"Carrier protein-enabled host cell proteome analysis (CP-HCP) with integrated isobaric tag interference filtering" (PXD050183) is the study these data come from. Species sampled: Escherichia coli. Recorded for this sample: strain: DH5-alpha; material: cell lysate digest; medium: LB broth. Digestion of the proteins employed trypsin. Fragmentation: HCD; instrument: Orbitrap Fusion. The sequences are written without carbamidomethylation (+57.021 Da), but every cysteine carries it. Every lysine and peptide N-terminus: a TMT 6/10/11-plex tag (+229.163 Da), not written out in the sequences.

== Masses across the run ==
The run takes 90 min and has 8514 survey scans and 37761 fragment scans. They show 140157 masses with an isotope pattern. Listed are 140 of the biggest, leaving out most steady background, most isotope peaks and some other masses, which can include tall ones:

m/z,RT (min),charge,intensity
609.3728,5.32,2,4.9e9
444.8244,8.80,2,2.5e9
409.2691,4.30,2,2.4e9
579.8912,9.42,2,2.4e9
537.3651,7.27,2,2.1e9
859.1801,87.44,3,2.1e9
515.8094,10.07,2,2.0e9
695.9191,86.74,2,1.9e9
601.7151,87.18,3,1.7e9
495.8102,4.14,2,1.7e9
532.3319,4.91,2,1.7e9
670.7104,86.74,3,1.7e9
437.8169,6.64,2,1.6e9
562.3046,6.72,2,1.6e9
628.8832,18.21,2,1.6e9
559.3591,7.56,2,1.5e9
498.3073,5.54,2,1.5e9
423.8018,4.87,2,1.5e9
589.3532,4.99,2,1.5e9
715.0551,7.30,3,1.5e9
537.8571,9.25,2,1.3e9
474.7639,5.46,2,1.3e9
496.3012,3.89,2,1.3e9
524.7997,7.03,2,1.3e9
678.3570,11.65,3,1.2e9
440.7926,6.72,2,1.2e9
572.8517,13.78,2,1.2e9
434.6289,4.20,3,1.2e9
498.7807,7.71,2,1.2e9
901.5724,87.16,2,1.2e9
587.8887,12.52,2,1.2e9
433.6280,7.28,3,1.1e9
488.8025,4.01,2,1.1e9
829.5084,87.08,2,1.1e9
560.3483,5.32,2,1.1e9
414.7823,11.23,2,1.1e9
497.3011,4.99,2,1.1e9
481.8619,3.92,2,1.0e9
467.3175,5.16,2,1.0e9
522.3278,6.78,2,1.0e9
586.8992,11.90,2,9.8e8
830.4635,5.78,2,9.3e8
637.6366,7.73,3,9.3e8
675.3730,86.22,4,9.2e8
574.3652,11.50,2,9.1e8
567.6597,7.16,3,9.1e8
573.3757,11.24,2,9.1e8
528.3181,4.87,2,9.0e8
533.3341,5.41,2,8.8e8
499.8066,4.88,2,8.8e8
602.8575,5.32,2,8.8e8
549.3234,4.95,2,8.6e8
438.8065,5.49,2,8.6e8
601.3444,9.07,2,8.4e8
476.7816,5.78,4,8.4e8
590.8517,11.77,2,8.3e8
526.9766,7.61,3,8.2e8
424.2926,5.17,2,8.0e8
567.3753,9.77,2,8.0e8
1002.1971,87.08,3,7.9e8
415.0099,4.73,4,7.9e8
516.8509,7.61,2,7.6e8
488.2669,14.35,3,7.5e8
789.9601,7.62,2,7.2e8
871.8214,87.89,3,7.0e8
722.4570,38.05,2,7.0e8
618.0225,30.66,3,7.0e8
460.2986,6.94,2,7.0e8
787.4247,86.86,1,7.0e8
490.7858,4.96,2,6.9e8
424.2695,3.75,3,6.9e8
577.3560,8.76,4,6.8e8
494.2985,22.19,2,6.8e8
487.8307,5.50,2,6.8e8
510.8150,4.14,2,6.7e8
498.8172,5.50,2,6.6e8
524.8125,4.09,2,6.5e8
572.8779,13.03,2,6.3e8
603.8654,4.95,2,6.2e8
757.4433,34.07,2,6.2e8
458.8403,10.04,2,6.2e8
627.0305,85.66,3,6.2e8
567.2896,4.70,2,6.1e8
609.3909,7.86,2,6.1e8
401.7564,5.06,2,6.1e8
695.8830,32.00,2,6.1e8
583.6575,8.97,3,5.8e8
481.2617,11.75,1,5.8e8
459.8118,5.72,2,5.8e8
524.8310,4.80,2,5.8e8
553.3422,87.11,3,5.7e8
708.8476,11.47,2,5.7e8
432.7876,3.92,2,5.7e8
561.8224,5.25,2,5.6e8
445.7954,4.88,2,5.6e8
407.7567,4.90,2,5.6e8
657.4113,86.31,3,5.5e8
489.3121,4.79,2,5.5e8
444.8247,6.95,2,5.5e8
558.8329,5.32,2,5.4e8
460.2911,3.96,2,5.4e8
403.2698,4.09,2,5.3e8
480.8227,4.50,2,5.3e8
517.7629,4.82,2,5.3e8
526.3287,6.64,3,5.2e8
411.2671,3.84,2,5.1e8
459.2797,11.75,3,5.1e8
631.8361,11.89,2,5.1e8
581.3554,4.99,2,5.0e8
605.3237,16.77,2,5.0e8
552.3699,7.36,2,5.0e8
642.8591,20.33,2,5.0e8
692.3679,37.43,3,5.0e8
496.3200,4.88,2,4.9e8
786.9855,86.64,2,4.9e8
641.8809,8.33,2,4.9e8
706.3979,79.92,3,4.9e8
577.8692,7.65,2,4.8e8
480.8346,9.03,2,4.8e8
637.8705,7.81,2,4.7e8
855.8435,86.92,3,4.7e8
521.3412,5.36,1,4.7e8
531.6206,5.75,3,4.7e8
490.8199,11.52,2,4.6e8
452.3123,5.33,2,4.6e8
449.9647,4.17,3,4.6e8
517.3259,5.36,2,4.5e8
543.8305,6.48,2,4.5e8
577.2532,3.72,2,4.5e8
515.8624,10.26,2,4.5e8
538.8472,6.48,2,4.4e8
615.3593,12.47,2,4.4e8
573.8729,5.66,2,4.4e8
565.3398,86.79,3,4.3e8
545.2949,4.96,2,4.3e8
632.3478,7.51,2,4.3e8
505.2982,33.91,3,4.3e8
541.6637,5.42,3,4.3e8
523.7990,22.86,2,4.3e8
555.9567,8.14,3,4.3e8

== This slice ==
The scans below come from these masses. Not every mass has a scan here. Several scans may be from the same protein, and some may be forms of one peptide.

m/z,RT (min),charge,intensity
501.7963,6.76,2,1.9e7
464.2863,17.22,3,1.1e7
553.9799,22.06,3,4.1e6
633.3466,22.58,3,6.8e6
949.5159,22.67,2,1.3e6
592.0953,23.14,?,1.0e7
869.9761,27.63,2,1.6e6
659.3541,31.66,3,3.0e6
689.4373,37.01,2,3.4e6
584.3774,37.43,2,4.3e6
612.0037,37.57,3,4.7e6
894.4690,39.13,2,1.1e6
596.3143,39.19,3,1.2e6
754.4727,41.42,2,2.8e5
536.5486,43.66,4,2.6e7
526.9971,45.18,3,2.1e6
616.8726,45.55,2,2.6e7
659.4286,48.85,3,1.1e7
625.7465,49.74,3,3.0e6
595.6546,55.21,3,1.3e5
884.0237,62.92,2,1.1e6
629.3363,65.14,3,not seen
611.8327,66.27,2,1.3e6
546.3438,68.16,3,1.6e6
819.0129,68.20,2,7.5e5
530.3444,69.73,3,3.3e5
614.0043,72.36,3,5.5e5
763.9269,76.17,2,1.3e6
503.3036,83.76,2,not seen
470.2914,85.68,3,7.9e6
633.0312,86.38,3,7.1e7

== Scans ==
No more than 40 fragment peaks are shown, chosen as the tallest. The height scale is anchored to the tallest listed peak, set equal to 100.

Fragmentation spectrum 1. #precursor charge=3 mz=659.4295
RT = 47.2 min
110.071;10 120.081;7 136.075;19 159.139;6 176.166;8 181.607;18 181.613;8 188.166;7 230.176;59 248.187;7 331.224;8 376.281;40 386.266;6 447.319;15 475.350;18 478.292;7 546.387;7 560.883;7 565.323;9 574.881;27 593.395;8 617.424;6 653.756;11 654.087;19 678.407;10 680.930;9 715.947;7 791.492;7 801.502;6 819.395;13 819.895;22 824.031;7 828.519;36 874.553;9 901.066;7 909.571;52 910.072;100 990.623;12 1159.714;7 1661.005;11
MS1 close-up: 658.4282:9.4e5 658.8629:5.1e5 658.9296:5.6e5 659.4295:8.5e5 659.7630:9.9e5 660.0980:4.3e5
Marked peaks:
y1	376.281
y2	447.319
y3	546.387
y4	617.424
y6	828.519
y7²⁺	593.395
b1	331.224
b2	478.292
b3	565.323
b4	678.407
b5	791.492
b6²⁺	574.881
b9²⁺	715.947
prec-NH3³⁺	653.756
imm(F)	120.081
prec-NH3³⁺ iso1	654.087
Assignment: TFSIIKPNAVAK (confidence 99%)

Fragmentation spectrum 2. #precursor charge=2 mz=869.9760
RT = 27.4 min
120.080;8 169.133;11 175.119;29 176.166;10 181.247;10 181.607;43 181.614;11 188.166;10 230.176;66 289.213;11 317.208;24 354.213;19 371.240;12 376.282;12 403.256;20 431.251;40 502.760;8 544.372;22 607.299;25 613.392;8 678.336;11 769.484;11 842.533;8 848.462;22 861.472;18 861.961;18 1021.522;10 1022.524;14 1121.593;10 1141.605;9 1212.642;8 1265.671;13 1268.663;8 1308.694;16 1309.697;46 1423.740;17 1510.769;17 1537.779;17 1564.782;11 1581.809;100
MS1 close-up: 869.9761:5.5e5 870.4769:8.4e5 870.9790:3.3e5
Marked peaks:
y1	175.119
y3	371.240
y12	1308.694
b1	317.208
b2	431.251
b8	1021.522
y3-NH3	354.213
y9-NH3	1022.524
a2	403.256
prec-NH3²⁺	861.472
imm(F)	120.080
Assignment: SNPATYTGVFTPVR (confidence 90%)

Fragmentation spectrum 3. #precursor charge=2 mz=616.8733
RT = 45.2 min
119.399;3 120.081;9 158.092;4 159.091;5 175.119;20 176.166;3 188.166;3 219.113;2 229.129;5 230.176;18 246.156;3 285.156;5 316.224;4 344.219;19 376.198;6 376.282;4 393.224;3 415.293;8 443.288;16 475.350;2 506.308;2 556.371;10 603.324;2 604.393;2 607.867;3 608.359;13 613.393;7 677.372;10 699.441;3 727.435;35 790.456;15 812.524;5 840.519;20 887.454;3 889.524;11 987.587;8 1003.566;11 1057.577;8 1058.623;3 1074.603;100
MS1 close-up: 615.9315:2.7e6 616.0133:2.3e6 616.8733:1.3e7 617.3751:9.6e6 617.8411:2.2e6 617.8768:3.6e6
Marked peaks:
y1	175.119
y2	246.156
y3	393.224
y4	506.308
y6	677.372
y7	790.456
y8	889.524
b1	344.219
b2	443.288
b3	556.371
b4	613.393
b5	727.435
b6	840.519
b7	987.587
b8	1058.623
y1-NH3	158.092
y2-NH3	229.129
y3-NH3	376.198
y5-NH3	603.324
a1	316.224
a2	415.293
a5	699.441
a6	812.524
prec-H2O²⁺	607.867
prec-NH3²⁺	608.359
int. FA	219.113
int. IGN	285.156
imm(F)	120.081
Assignment: NVIGNIFAR (confidence 99%)

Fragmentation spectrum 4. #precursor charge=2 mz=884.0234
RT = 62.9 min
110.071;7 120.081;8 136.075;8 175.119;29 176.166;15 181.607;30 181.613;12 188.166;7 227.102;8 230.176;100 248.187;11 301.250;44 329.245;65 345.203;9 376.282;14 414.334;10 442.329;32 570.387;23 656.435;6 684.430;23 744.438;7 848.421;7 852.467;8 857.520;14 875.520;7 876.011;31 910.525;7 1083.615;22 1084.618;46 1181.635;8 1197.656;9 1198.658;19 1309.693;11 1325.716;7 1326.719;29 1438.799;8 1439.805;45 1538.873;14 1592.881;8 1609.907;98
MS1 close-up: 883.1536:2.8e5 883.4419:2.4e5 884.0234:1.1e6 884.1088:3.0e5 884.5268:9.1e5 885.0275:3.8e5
Marked peaks:
y1	175.119
y8	744.438
y9	857.520
y11	1083.615
y12	1197.656
y13	1325.716
y14	1438.799
b1	329.245
b2	442.329
b3	570.387
b4	684.430
b6	910.525
a1	301.250
a2	414.334
prec-NH3²⁺	875.520
Assignment: VIQNPELSLAGGAIR (confidence 99%)

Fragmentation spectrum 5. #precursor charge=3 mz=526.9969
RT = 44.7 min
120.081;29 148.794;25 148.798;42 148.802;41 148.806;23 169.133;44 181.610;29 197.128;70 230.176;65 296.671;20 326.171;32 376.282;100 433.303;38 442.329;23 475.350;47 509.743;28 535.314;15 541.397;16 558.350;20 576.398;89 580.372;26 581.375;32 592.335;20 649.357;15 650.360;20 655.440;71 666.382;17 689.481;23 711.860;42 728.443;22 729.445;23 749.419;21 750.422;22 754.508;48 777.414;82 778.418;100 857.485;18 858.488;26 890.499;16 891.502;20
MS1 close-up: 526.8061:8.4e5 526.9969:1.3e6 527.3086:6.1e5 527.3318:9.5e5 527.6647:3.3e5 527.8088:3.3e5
Marked peaks:
y1	376.282
y2	475.350
y3	576.398
y4	689.481
b3	535.314
b4	592.335
b5	649.357
b6	777.414
b7	890.499
a6	749.419
imm(F)	120.081
Assignment: ASFGGQIITVK (confidence 99%)

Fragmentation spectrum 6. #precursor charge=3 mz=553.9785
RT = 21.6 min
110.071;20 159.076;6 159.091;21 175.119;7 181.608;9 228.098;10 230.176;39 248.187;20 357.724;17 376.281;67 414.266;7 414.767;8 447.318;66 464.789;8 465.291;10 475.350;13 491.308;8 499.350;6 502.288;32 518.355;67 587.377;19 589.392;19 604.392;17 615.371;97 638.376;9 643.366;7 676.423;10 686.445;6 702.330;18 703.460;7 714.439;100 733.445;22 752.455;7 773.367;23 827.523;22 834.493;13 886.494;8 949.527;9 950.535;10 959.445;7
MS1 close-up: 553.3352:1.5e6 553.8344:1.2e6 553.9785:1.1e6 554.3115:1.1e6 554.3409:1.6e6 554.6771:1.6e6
Marked peaks:
y1	376.281
y2	491.308
y3	638.376
b4	643.366
imm(H)	110.071
Assignment: DIQGLEHFDK (confidence 90%)
Likely co-fragmented peptide: SAGGIVLTGSAAAK/3 at m/z 554.34, with y5 676.423, b6 714.439, y6 733.445, b7 827.523, y7 834.493

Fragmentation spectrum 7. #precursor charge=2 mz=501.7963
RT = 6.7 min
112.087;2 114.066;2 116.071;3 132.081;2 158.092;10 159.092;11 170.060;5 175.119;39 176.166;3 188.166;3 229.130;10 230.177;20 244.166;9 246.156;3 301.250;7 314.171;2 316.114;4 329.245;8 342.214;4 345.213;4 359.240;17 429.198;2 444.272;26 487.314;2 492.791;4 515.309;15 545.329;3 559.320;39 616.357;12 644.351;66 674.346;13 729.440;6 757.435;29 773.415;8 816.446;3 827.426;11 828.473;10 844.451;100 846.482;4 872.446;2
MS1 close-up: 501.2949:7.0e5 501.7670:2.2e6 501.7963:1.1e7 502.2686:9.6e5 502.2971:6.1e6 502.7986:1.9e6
Marked peaks:
y1	175.119
y2	246.156
y3	359.240
y5	559.320
y6	674.346
b1	329.245
b2	444.272
b3	515.309
b4	644.351
b5	757.435
b6	828.473
y1-NH3	158.092
y2-NH3	229.130
y3-NH3	342.214
a1	301.250
a3	487.314
a4	616.357
a5	729.440
prec-H2O²⁺	492.791
int. AEL	314.171
int. DAE	316.114
int. DAEL	429.198
imm(R-NH3)	112.087
Assignment: VDAELAR (confidence 99%)

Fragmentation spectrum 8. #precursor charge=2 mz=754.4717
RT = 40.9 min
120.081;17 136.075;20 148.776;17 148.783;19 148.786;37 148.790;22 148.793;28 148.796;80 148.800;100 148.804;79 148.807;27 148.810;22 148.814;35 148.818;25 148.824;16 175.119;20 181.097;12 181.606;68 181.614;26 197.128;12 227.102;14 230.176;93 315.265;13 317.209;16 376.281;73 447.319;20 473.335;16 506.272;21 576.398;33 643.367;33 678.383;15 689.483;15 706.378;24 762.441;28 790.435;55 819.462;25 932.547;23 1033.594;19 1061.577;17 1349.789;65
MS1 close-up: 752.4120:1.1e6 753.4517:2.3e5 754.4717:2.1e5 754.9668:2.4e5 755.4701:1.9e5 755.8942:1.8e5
Relative to scan 5, the neutral mass is about 71.04 Da lighter. The peaks in common include scan 5's y1, y3 and y4. Moved by the same mass: scan 5's b6 to 706.378 (b5 here), b7 to 819.462 (b6 here).
Marked peaks:
y1	376.281
y3	576.398
y4	689.483
b1	317.209
b5	706.378
b6	819.462
b7	932.547
b8	1033.594
a5	678.383
imm(F)	120.081
Assignment: SFGGQIITVK (confidence 99%)

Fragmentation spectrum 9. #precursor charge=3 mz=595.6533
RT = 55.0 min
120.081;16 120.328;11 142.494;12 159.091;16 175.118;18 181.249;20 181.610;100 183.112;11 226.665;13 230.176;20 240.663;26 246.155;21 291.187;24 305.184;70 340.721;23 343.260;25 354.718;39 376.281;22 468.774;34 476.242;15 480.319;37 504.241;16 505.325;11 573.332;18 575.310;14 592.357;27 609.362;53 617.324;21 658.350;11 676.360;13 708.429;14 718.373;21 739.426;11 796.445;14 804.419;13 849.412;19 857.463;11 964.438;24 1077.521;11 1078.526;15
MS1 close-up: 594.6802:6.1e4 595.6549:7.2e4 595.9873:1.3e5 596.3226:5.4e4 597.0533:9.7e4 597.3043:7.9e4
Marked peaks:
y1	175.118
y2	246.155
y4	504.241
y5	617.324
y6	718.373
y7	849.412
y8	964.438
y9	1077.521
b1	343.260
b2	480.319
b2²⁺	240.663
b3	609.362
b3²⁺	305.184
b4	708.429
b4²⁺	354.718
b6²⁺	468.774
Assignment: IHEVLDMTIEEAR (confidence 99%)

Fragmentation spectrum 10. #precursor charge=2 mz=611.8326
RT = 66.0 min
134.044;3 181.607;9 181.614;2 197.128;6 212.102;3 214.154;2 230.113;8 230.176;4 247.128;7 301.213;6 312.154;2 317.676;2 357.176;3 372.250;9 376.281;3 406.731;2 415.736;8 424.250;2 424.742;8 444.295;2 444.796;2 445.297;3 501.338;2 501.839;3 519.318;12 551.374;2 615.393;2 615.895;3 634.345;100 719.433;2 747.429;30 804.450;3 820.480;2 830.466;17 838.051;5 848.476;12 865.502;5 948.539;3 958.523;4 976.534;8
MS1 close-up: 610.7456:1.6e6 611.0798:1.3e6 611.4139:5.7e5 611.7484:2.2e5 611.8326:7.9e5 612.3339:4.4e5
Marked peaks:
y1	134.044
y2	247.128
b1	301.213
b2	372.250
b3	519.318
b4	634.345
b5	747.429
b6	848.476
b7	976.534
y3-H2O	357.176
b6-H2O	830.466
b7-H2O	958.523
a5	719.433
a6	820.480
a7	948.539
int. TQ-H2O	212.102
int. TQ	230.113
Assignment: AAFDITQLD (confidence 99%)

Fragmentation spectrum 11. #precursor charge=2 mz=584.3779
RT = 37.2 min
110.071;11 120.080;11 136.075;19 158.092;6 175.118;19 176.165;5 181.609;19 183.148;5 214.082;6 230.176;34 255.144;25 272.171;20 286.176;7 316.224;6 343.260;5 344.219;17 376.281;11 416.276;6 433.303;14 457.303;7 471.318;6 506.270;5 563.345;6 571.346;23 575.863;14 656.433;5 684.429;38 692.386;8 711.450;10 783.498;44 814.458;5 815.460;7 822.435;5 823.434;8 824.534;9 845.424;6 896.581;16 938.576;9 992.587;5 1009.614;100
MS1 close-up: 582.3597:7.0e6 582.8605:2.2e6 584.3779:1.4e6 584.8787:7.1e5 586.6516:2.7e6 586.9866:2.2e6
Marked peaks:
y1	175.118
y2	272.171
y6	711.450
y7	824.534
b1	344.219
b2	457.303
b3	571.346
b4	684.429
b5	783.498
b6	896.581
y1-NH3	158.092
y2-NH3	255.144
a1	316.224
a4	656.433
prec-NH3²⁺	575.863
Assignment: NINLVIPR (confidence 99%)

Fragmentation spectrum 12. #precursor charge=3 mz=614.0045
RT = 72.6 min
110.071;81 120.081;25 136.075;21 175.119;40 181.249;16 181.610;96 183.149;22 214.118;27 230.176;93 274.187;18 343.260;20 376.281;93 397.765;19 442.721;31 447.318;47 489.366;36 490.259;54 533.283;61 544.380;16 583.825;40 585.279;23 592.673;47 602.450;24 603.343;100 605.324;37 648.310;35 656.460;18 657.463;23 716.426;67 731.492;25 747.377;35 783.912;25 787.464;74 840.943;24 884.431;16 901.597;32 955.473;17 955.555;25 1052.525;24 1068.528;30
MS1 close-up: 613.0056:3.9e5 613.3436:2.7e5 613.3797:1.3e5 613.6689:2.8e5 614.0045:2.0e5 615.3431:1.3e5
Marked peaks:
y1	175.119
y4	533.283
y5	648.310
y6	747.377
y7	884.431
y7²⁺	442.721
y8	955.473
y9	1052.525
b3	603.343
b4	716.426
b5	787.464
b7	955.555
imm(H)	110.071
imm(F)	120.081
Assignment: MELIAPAHVDNPFR with an M+1 precursor (confidence 99%)

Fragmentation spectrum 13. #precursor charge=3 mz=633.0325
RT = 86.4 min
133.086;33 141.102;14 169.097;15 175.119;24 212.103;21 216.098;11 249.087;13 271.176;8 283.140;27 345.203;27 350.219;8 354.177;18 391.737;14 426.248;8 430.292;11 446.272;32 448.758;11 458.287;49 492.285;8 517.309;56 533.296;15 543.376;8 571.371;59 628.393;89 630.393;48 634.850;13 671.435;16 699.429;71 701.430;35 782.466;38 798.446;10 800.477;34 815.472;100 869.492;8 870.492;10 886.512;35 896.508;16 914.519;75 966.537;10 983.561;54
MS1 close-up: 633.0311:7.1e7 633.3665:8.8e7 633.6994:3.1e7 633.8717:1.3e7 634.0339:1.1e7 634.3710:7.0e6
Marked peaks:
y1	175.119
y4	446.272
y5	517.309
y6	630.393
y7	701.430
y8	815.472
y9	886.512
y10	983.561
y10²⁺	492.285
b1	345.203
b2	458.287
b3	571.371
b4	628.393
b5	699.429
b6	800.477
b7	914.519
y2-NH3	271.176
y8-NH3	798.446
y9-NH3	869.492
y10-NH3	966.537
b6-H2O	782.466
b7-H2O	896.508
a2	430.292
a3	543.376
int. PA-CO	141.102
int. PA	169.097
int. NP	212.103
int. TN	216.098
int. NPA	283.140
int. PANA	354.177
Assignment: DLLGATNPANALAGTLR (confidence 99%)

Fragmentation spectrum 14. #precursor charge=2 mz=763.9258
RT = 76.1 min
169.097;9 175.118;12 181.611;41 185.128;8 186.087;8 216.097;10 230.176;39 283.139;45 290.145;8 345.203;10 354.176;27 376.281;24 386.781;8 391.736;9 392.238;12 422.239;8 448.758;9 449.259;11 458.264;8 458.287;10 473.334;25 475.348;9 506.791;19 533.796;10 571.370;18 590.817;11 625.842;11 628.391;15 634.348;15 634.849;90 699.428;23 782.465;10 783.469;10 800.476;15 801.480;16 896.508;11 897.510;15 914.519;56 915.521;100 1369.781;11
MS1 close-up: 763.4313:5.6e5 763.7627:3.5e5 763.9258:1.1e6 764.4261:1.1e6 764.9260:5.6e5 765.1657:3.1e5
Relative to scan 13, this peptide measures about 370.24 Da lighter. Recurring here: scan 13's b1, b2, b3, b4, b5, b6 and b7.
Marked peaks:
b1	345.203
b2	458.287
b3	571.370
b4	628.391
b5	699.428
b6	800.476
b7	914.519
b6-H2O	782.465
b7-H2O	896.508
int. NPA	283.139
b6-H2O iso1	783.469
Assignment: DLLGATNPANALAG (confidence 99%)

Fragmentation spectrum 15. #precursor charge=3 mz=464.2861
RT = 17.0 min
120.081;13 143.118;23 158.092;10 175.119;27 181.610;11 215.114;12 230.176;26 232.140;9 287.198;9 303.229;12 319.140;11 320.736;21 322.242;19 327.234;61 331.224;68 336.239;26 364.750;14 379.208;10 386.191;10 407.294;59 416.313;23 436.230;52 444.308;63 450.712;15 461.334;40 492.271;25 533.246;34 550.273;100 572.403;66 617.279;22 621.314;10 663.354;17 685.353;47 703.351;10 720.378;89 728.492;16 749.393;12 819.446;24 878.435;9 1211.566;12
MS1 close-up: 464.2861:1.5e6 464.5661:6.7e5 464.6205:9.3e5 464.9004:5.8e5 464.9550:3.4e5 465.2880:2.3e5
Marked peaks: none made
Assignment: none found

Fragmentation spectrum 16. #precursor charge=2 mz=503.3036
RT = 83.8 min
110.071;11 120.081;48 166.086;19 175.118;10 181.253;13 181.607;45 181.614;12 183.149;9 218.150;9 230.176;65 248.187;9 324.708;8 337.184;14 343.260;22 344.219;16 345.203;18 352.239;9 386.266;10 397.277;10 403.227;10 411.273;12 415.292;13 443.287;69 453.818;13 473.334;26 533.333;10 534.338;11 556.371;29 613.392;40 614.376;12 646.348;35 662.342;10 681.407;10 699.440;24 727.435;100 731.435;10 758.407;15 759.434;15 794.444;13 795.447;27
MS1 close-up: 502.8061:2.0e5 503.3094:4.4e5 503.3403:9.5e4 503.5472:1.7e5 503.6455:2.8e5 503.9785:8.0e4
Compared with scan 3, the neutral mass is about 227.14 Da lighter. Shared peaks include scan 3's b1, b2, b3, b4 and b5. Shifted by that mass: scan 3's y3 to 166.086 (y1 here).
Marked peaks:
y1	166.086
b1	344.219
b2	443.287
b3	556.371
b4	613.392
b5	727.435
a2	415.292
a5	699.440
imm(F)	120.081
Assignment: NVIGNIF (confidence 98%)

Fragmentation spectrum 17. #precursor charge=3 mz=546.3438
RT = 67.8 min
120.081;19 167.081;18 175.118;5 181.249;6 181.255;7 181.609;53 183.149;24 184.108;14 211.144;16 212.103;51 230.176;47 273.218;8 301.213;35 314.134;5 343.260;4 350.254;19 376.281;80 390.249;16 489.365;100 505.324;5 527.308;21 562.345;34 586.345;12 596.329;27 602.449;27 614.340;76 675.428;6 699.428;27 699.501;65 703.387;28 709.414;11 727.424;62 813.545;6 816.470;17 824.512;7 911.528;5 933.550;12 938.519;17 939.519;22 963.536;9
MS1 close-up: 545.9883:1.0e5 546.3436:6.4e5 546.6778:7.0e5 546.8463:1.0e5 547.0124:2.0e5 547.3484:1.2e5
Marked peaks:
y1	376.281
y2	489.365
y3	602.449
y4	699.501
y4²⁺	350.254
y5	813.545
b1	301.213
b3	527.308
b4	614.340
b5	727.424
b7	938.519
b4-H2O	596.329
b5-H2O	709.414
a1	273.218
a4	586.345
a5	699.428
int. LP-CO	183.149
int. PN-CO	184.108
int. LP	211.144
int. PN	212.103
Assignment: APESLPNPLLK (confidence 99%)

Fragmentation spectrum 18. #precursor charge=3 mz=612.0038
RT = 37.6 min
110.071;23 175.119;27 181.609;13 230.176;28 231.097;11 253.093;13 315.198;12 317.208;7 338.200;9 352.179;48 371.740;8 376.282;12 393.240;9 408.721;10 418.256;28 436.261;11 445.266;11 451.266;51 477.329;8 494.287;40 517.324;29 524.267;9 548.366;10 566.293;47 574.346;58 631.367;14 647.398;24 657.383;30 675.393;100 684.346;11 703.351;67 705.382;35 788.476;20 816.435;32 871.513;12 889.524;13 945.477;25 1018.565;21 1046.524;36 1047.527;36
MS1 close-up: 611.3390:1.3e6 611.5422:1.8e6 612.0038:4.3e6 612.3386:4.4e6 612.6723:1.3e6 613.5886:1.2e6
Marked peaks:
y1	175.119
y3	451.266
y4	566.293
y5	703.351
y5²⁺	352.179
y6	816.435
y6²⁺	408.721
y7	945.477
y8	1046.524
b4	574.346
b5	675.393
b6	788.476
b7	889.524
b8	1018.565
b5-H2O	657.383
b7-H2O	871.513
int. TE	231.097
int. HD	253.093
imm(H)	110.071
y8 iso1	1047.527
Assignment: STVGTITEIHDYLR (confidence 99%)

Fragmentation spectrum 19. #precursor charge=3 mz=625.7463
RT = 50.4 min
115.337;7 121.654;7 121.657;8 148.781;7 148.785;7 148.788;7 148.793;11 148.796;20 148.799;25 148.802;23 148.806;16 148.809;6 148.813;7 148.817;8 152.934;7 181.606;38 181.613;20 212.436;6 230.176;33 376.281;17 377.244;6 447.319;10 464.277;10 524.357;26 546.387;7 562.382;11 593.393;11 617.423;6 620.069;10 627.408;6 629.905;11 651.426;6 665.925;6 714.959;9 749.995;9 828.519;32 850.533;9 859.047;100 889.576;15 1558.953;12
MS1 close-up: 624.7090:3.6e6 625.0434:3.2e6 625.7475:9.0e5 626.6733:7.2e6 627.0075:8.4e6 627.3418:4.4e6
Against scan 1, this peptide measures about 101.05 Da lighter. Shared peaks include that scan's y1, y2, y3, y4, y6 and y7²⁺. Shifted by that mass, divided by the ion's charge: that scan's b2 to 377.244 (b1 here), b3 to 464.277 (b2 here), b6²⁺ to 524.357 (b5²⁺ here).
Marked peaks:
y1	376.281
y2	447.319
y3	546.387
y4	617.423
y6	828.519
y7²⁺	593.393
y10²⁺	749.995
b1	377.244
b2	464.277
b5²⁺	524.357
b7²⁺	629.905
b9²⁺	714.959
prec-NH3³⁺	620.069
Assignment: FSIIKPNAVAK (confidence 99%)

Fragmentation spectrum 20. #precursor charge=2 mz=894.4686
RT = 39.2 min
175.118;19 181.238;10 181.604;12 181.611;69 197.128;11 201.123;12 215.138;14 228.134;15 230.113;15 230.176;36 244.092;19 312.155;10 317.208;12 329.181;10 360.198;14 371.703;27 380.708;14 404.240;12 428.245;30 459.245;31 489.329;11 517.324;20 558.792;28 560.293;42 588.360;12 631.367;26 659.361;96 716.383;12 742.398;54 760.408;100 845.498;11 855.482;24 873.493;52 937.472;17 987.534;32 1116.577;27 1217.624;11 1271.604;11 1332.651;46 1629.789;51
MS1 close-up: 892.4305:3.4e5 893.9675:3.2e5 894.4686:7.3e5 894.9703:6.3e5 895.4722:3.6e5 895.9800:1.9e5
Marked peaks:
y1	175.118
y3	360.198
y5	560.293
y8	937.472
b1	317.208
b2	404.240
b3	517.324
b4	588.360
a3	489.329
Assignment: SSLAFDTLYAEGQR with an M+1 precursor (confidence 85%)

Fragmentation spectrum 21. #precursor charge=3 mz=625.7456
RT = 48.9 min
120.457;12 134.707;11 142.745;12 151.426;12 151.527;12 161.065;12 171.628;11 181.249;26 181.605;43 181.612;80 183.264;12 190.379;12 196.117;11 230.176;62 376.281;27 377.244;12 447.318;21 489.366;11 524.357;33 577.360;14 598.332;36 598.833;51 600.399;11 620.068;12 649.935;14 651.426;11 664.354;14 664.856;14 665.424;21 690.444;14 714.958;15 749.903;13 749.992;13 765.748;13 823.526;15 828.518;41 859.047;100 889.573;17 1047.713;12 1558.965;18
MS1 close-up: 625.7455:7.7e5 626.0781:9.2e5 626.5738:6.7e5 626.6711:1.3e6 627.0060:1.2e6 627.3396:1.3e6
Same precursor as scan 19, but 2 min earlier. The peaks in common include scan 19's b1, b5²⁺, b9²⁺, y1, y2, y6 and y10²⁺.
Marked peaks:
y1	376.281
y2	447.318
y6	828.518
y8²⁺	649.935
y10²⁺	749.992
b1	377.244
b3	577.360
b4	690.444
b5	1047.713
b5²⁺	524.357
b8²⁺	665.424
b9²⁺	714.958
y4-NH3	600.399
prec-NH3³⁺	620.068
Assignment: FSIIKPNAVAK (confidence 99%)

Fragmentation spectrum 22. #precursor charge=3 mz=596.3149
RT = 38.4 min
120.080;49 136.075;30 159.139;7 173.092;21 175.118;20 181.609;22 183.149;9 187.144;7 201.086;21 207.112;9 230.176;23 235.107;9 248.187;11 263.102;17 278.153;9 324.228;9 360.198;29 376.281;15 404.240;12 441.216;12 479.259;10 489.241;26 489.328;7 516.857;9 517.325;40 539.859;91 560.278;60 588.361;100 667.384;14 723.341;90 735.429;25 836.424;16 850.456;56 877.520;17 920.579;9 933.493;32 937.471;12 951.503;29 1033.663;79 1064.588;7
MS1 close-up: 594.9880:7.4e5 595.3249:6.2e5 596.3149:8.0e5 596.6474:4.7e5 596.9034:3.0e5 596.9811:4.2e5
Marked peaks:
y1	175.118
y3	360.198
y4	489.241
y5	560.278
y6	723.341
y7	836.424
y8	937.471
b2	404.240
b3	517.325
b4	588.361
b5	735.429
b6	850.456
b7	951.503
b8	1064.588
b7-H2O	933.493
a3	489.328
int. AE-CO	173.092
int. AE	201.086
int. YA-CO	207.112
int. YA	235.107
int. FD	263.102
imm(F)	120.080
imm(Y)	136.075
Assignment: SSLAFDTLYAEGQR (confidence 99%)

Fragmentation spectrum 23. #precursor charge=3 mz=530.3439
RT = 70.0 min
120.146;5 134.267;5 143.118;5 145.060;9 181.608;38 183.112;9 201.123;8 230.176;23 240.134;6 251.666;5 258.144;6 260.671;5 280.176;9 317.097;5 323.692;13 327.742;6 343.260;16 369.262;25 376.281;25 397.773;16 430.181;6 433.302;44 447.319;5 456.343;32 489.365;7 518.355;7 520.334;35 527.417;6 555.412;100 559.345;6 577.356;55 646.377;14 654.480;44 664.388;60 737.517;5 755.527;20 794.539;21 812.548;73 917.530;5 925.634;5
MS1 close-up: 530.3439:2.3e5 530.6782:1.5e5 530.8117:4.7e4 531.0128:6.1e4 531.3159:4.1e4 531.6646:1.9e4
Marked peaks:
y1	376.281
y2	433.302
y3	520.334
y3²⁺	260.671
y4	577.356
y5	664.388
b1	343.260
b2	456.343
b3	555.412
b4	654.480
b5	755.527
b6	812.548
b7	925.634
y3-H2O²⁺	251.666
y4-H2O	559.345
y4-H2O²⁺	280.176
y5-H2O	646.377
y5-H2O²⁺	323.692
y8-H2O	917.530
b5-H2O	737.517
b6-H2O	794.539
a3	527.417
Assignment: LIVVTGLSGSGK (confidence 99%)

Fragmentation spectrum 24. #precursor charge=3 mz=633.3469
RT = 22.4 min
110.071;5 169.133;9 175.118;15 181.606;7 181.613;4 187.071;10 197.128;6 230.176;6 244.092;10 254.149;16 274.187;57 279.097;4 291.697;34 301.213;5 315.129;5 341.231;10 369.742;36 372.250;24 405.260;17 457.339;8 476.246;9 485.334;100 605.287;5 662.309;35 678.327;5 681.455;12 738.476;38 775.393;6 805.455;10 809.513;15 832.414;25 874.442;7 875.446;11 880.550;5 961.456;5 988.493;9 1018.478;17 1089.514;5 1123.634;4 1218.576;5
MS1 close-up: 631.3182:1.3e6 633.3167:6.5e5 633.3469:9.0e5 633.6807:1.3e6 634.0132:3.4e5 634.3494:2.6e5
Marked peaks:
y1	175.118
y2	274.187
y4	476.246
y5	605.287
y6	662.309
y7	775.393
y8	832.414
y9	961.456
y10	1018.478
y11	1089.514
b5	681.455
b6	738.476
b7	809.513
b8	880.550
b11	1123.634
int. PV-CO	169.133
int. GE	187.071
int. PV	197.128
int. GEG	244.092
int. PVG	254.149
int. AGEG	315.129
Assignment: AAIPVGAAGEGIGESDVR (confidence 99%)

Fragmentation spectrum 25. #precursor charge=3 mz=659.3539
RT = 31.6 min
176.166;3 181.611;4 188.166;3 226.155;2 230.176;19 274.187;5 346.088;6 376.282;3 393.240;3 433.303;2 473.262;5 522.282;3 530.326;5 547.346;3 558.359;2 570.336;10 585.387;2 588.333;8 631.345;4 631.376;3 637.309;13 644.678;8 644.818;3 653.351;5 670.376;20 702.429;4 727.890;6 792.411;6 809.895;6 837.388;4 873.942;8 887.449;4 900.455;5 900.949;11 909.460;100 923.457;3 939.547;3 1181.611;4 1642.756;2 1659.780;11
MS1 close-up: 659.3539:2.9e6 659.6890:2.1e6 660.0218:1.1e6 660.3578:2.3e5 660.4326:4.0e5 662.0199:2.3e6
Marked peaks: none made
Assignment: no reliable match

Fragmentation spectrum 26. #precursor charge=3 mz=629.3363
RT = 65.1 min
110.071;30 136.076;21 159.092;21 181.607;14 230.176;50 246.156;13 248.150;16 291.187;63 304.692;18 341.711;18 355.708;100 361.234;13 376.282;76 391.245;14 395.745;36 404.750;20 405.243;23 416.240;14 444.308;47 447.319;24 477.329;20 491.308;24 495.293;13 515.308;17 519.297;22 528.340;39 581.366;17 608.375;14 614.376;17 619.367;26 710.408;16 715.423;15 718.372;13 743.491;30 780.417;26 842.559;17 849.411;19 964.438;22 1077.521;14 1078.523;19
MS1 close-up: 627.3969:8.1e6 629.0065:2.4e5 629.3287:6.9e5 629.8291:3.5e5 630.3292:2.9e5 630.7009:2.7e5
Relative to scan 9, this peptide measures about 101.05 Da heavier. The peaks in common include scan 9's y2, y6, y7, y8 and y9. Moved by the same mass, divided by the ion's charge: scan 9's b1 to 444.308 (b2 here), b2 to 581.366 (b3 here), b2²⁺ to 291.187 (b3²⁺ here), b3 to 710.408 (b4 here), b3²⁺ to 355.708 (b4²⁺ here).
Marked peaks:
y2	246.156
y6	718.372
y7	849.411
y8	964.438
y9	1077.521
b2	444.308
b3	581.366
b3²⁺	291.187
b4	710.408
b4²⁺	355.708
b5²⁺	405.243
b7²⁺	519.297
imm(H)	110.071
Assignment: TIHEVLDMTIEEAR (confidence 99%)

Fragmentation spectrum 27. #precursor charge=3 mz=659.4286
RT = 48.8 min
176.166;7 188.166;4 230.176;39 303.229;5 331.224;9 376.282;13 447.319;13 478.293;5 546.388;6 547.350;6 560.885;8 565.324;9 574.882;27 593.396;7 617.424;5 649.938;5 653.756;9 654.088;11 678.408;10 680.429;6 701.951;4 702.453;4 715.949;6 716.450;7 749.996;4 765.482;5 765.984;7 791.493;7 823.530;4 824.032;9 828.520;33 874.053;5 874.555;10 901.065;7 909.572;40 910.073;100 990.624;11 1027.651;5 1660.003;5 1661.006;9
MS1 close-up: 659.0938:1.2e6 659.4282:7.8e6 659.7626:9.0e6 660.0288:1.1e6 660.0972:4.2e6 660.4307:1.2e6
The same precursor as scan 1, but 2 min later. Shared peaks include scan 1's b6²⁺, b9²⁺, y1, y2, y3, y4, y6 and y7²⁺.
Marked peaks:
y1	376.282
y2	447.319
y3	546.388
y4	617.424
y6	828.520
y7²⁺	593.396
y8²⁺	649.938
y10²⁺	749.996
y11²⁺	823.530
b1	331.224
b2	478.293
b3	565.324
b4	678.408
b5	791.493
b6²⁺	574.882
b8²⁺	680.429
b9²⁺	715.949
b10²⁺	765.482
a1	303.229
prec-NH3³⁺	653.756
prec-NH3³⁺ iso1	654.088
b9²⁺ iso1	716.450
b10²⁺ iso1	765.984
Assignment: TFSIIKPNAVAK (confidence 99%)

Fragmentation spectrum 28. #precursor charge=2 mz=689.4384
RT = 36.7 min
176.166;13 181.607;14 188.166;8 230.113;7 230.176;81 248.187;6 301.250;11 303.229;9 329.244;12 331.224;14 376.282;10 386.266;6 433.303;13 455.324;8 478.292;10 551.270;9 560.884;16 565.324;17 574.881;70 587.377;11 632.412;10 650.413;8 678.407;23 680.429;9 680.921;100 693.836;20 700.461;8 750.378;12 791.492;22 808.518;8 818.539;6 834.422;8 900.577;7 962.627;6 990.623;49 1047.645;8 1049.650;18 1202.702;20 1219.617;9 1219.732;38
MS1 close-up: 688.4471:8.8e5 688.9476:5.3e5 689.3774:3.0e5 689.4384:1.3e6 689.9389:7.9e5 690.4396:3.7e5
Against scan 27, the neutral mass is about 598.40 Da lighter. The peaks in common include scan 27's b1, b2, b3, b4, b5 and b6²⁺. Moved by the same mass: scan 27's y6 to 230.113 (y2 here).
Marked peaks:
y2	230.113
y3	587.377
y4	700.461
y6	900.577
y7	1047.645
b1	331.224
b2	478.292
b3	565.324
b4	678.407
b5	791.492
b6²⁺	574.881
a1	303.229
a4	650.413
prec-H2O²⁺	680.429
prec-NH3²⁺	680.921
int. KP	455.324
Assignment: TFSIIKPN (confidence 98%)

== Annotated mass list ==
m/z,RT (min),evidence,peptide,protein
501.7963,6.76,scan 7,VDAELAR,rraA
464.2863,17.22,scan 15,unknown,-
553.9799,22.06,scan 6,DIQGLEHFDK,uvrA
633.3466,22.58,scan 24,AAIPVGAAGEGIGESDVR,rraA
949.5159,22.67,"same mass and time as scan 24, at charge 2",AAIPVGAAGEGIGESDVR,rraA
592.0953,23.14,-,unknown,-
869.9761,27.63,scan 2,SNPATYTGVFTPVR,uvrA
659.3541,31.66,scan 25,unknown,-
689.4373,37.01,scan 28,TFSIIKPN,ndk
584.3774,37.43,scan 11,NINLVIPR,uvrA
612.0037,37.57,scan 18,STVGTITEIHDYLR,uvrA
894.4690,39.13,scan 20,SSLAFDTLYAEGQR with an M+1 precursor,uvrA
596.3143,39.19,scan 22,SSLAFDTLYAEGQR,uvrA
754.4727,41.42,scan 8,SFGGQIITVK,rraA
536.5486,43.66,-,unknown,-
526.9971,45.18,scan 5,ASFGGQIITVK,rraA
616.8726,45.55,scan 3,NVIGNIFAR,ndk
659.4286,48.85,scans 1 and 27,TFSIIKPNAVAK,ndk
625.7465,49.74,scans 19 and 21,FSIIKPNAVAK,ndk
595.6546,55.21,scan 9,IHEVLDMTIEEAR,uvrA
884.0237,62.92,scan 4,VIQNPELSLAGGAIR,uvrA
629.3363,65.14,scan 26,TIHEVLDMTIEEAR,uvrA
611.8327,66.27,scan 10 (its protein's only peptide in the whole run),AAFDITQLD,yqjI (rests on one peptide)
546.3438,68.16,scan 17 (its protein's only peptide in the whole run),APESLPNPLLK,yheS (rests on one peptide)
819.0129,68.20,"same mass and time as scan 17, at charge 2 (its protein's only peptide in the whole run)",APESLPNPLLK,yheS (rests on one peptide)
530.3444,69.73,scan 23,LIVVTGLSGSGK,uvrA
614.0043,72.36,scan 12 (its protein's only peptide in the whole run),MELIAPAHVDNPFR with an M+1 precursor,yheS (rests on one peptide)
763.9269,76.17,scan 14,DLLGATNPANALAG,ndk
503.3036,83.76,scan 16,NVIGNIF,ndk
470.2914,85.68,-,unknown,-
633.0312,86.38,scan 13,DLLGATNPANALAGTLR,ndk

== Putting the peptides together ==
- Scans 1, 3, 13, 14, 16, 19, 21, 27 and 28: 7 peptides of Nucleoside diphosphate kinase (ndk, P0A764). These scans cover residues 6-26 and 88-104 of its 143 residues.
- Scans 2, 4, 6, 9, 11, 18, 20, 22, 23 and 26: 9 peptides of UvrABC system protein A (uvrA, Q8X5U9). These scans cover residues 16-23, 26-51, 96-109, 294-308, 675-684, 699-712 and 784-797 of its 940 residues.
- Scans 5, 7, 8 and 24: 4 peptides of Regulator of ribonuclease activity A (rraA, P0A8R2). These scans cover residues 30-40, 74-80 and 113-130 of its 161 residues.
- Scans 12 and 17: 2 peptides of Probable ATP-binding protein YheS (yheS, P63390). These scans cover residues 286-299 and 304-314 of its 637 residues.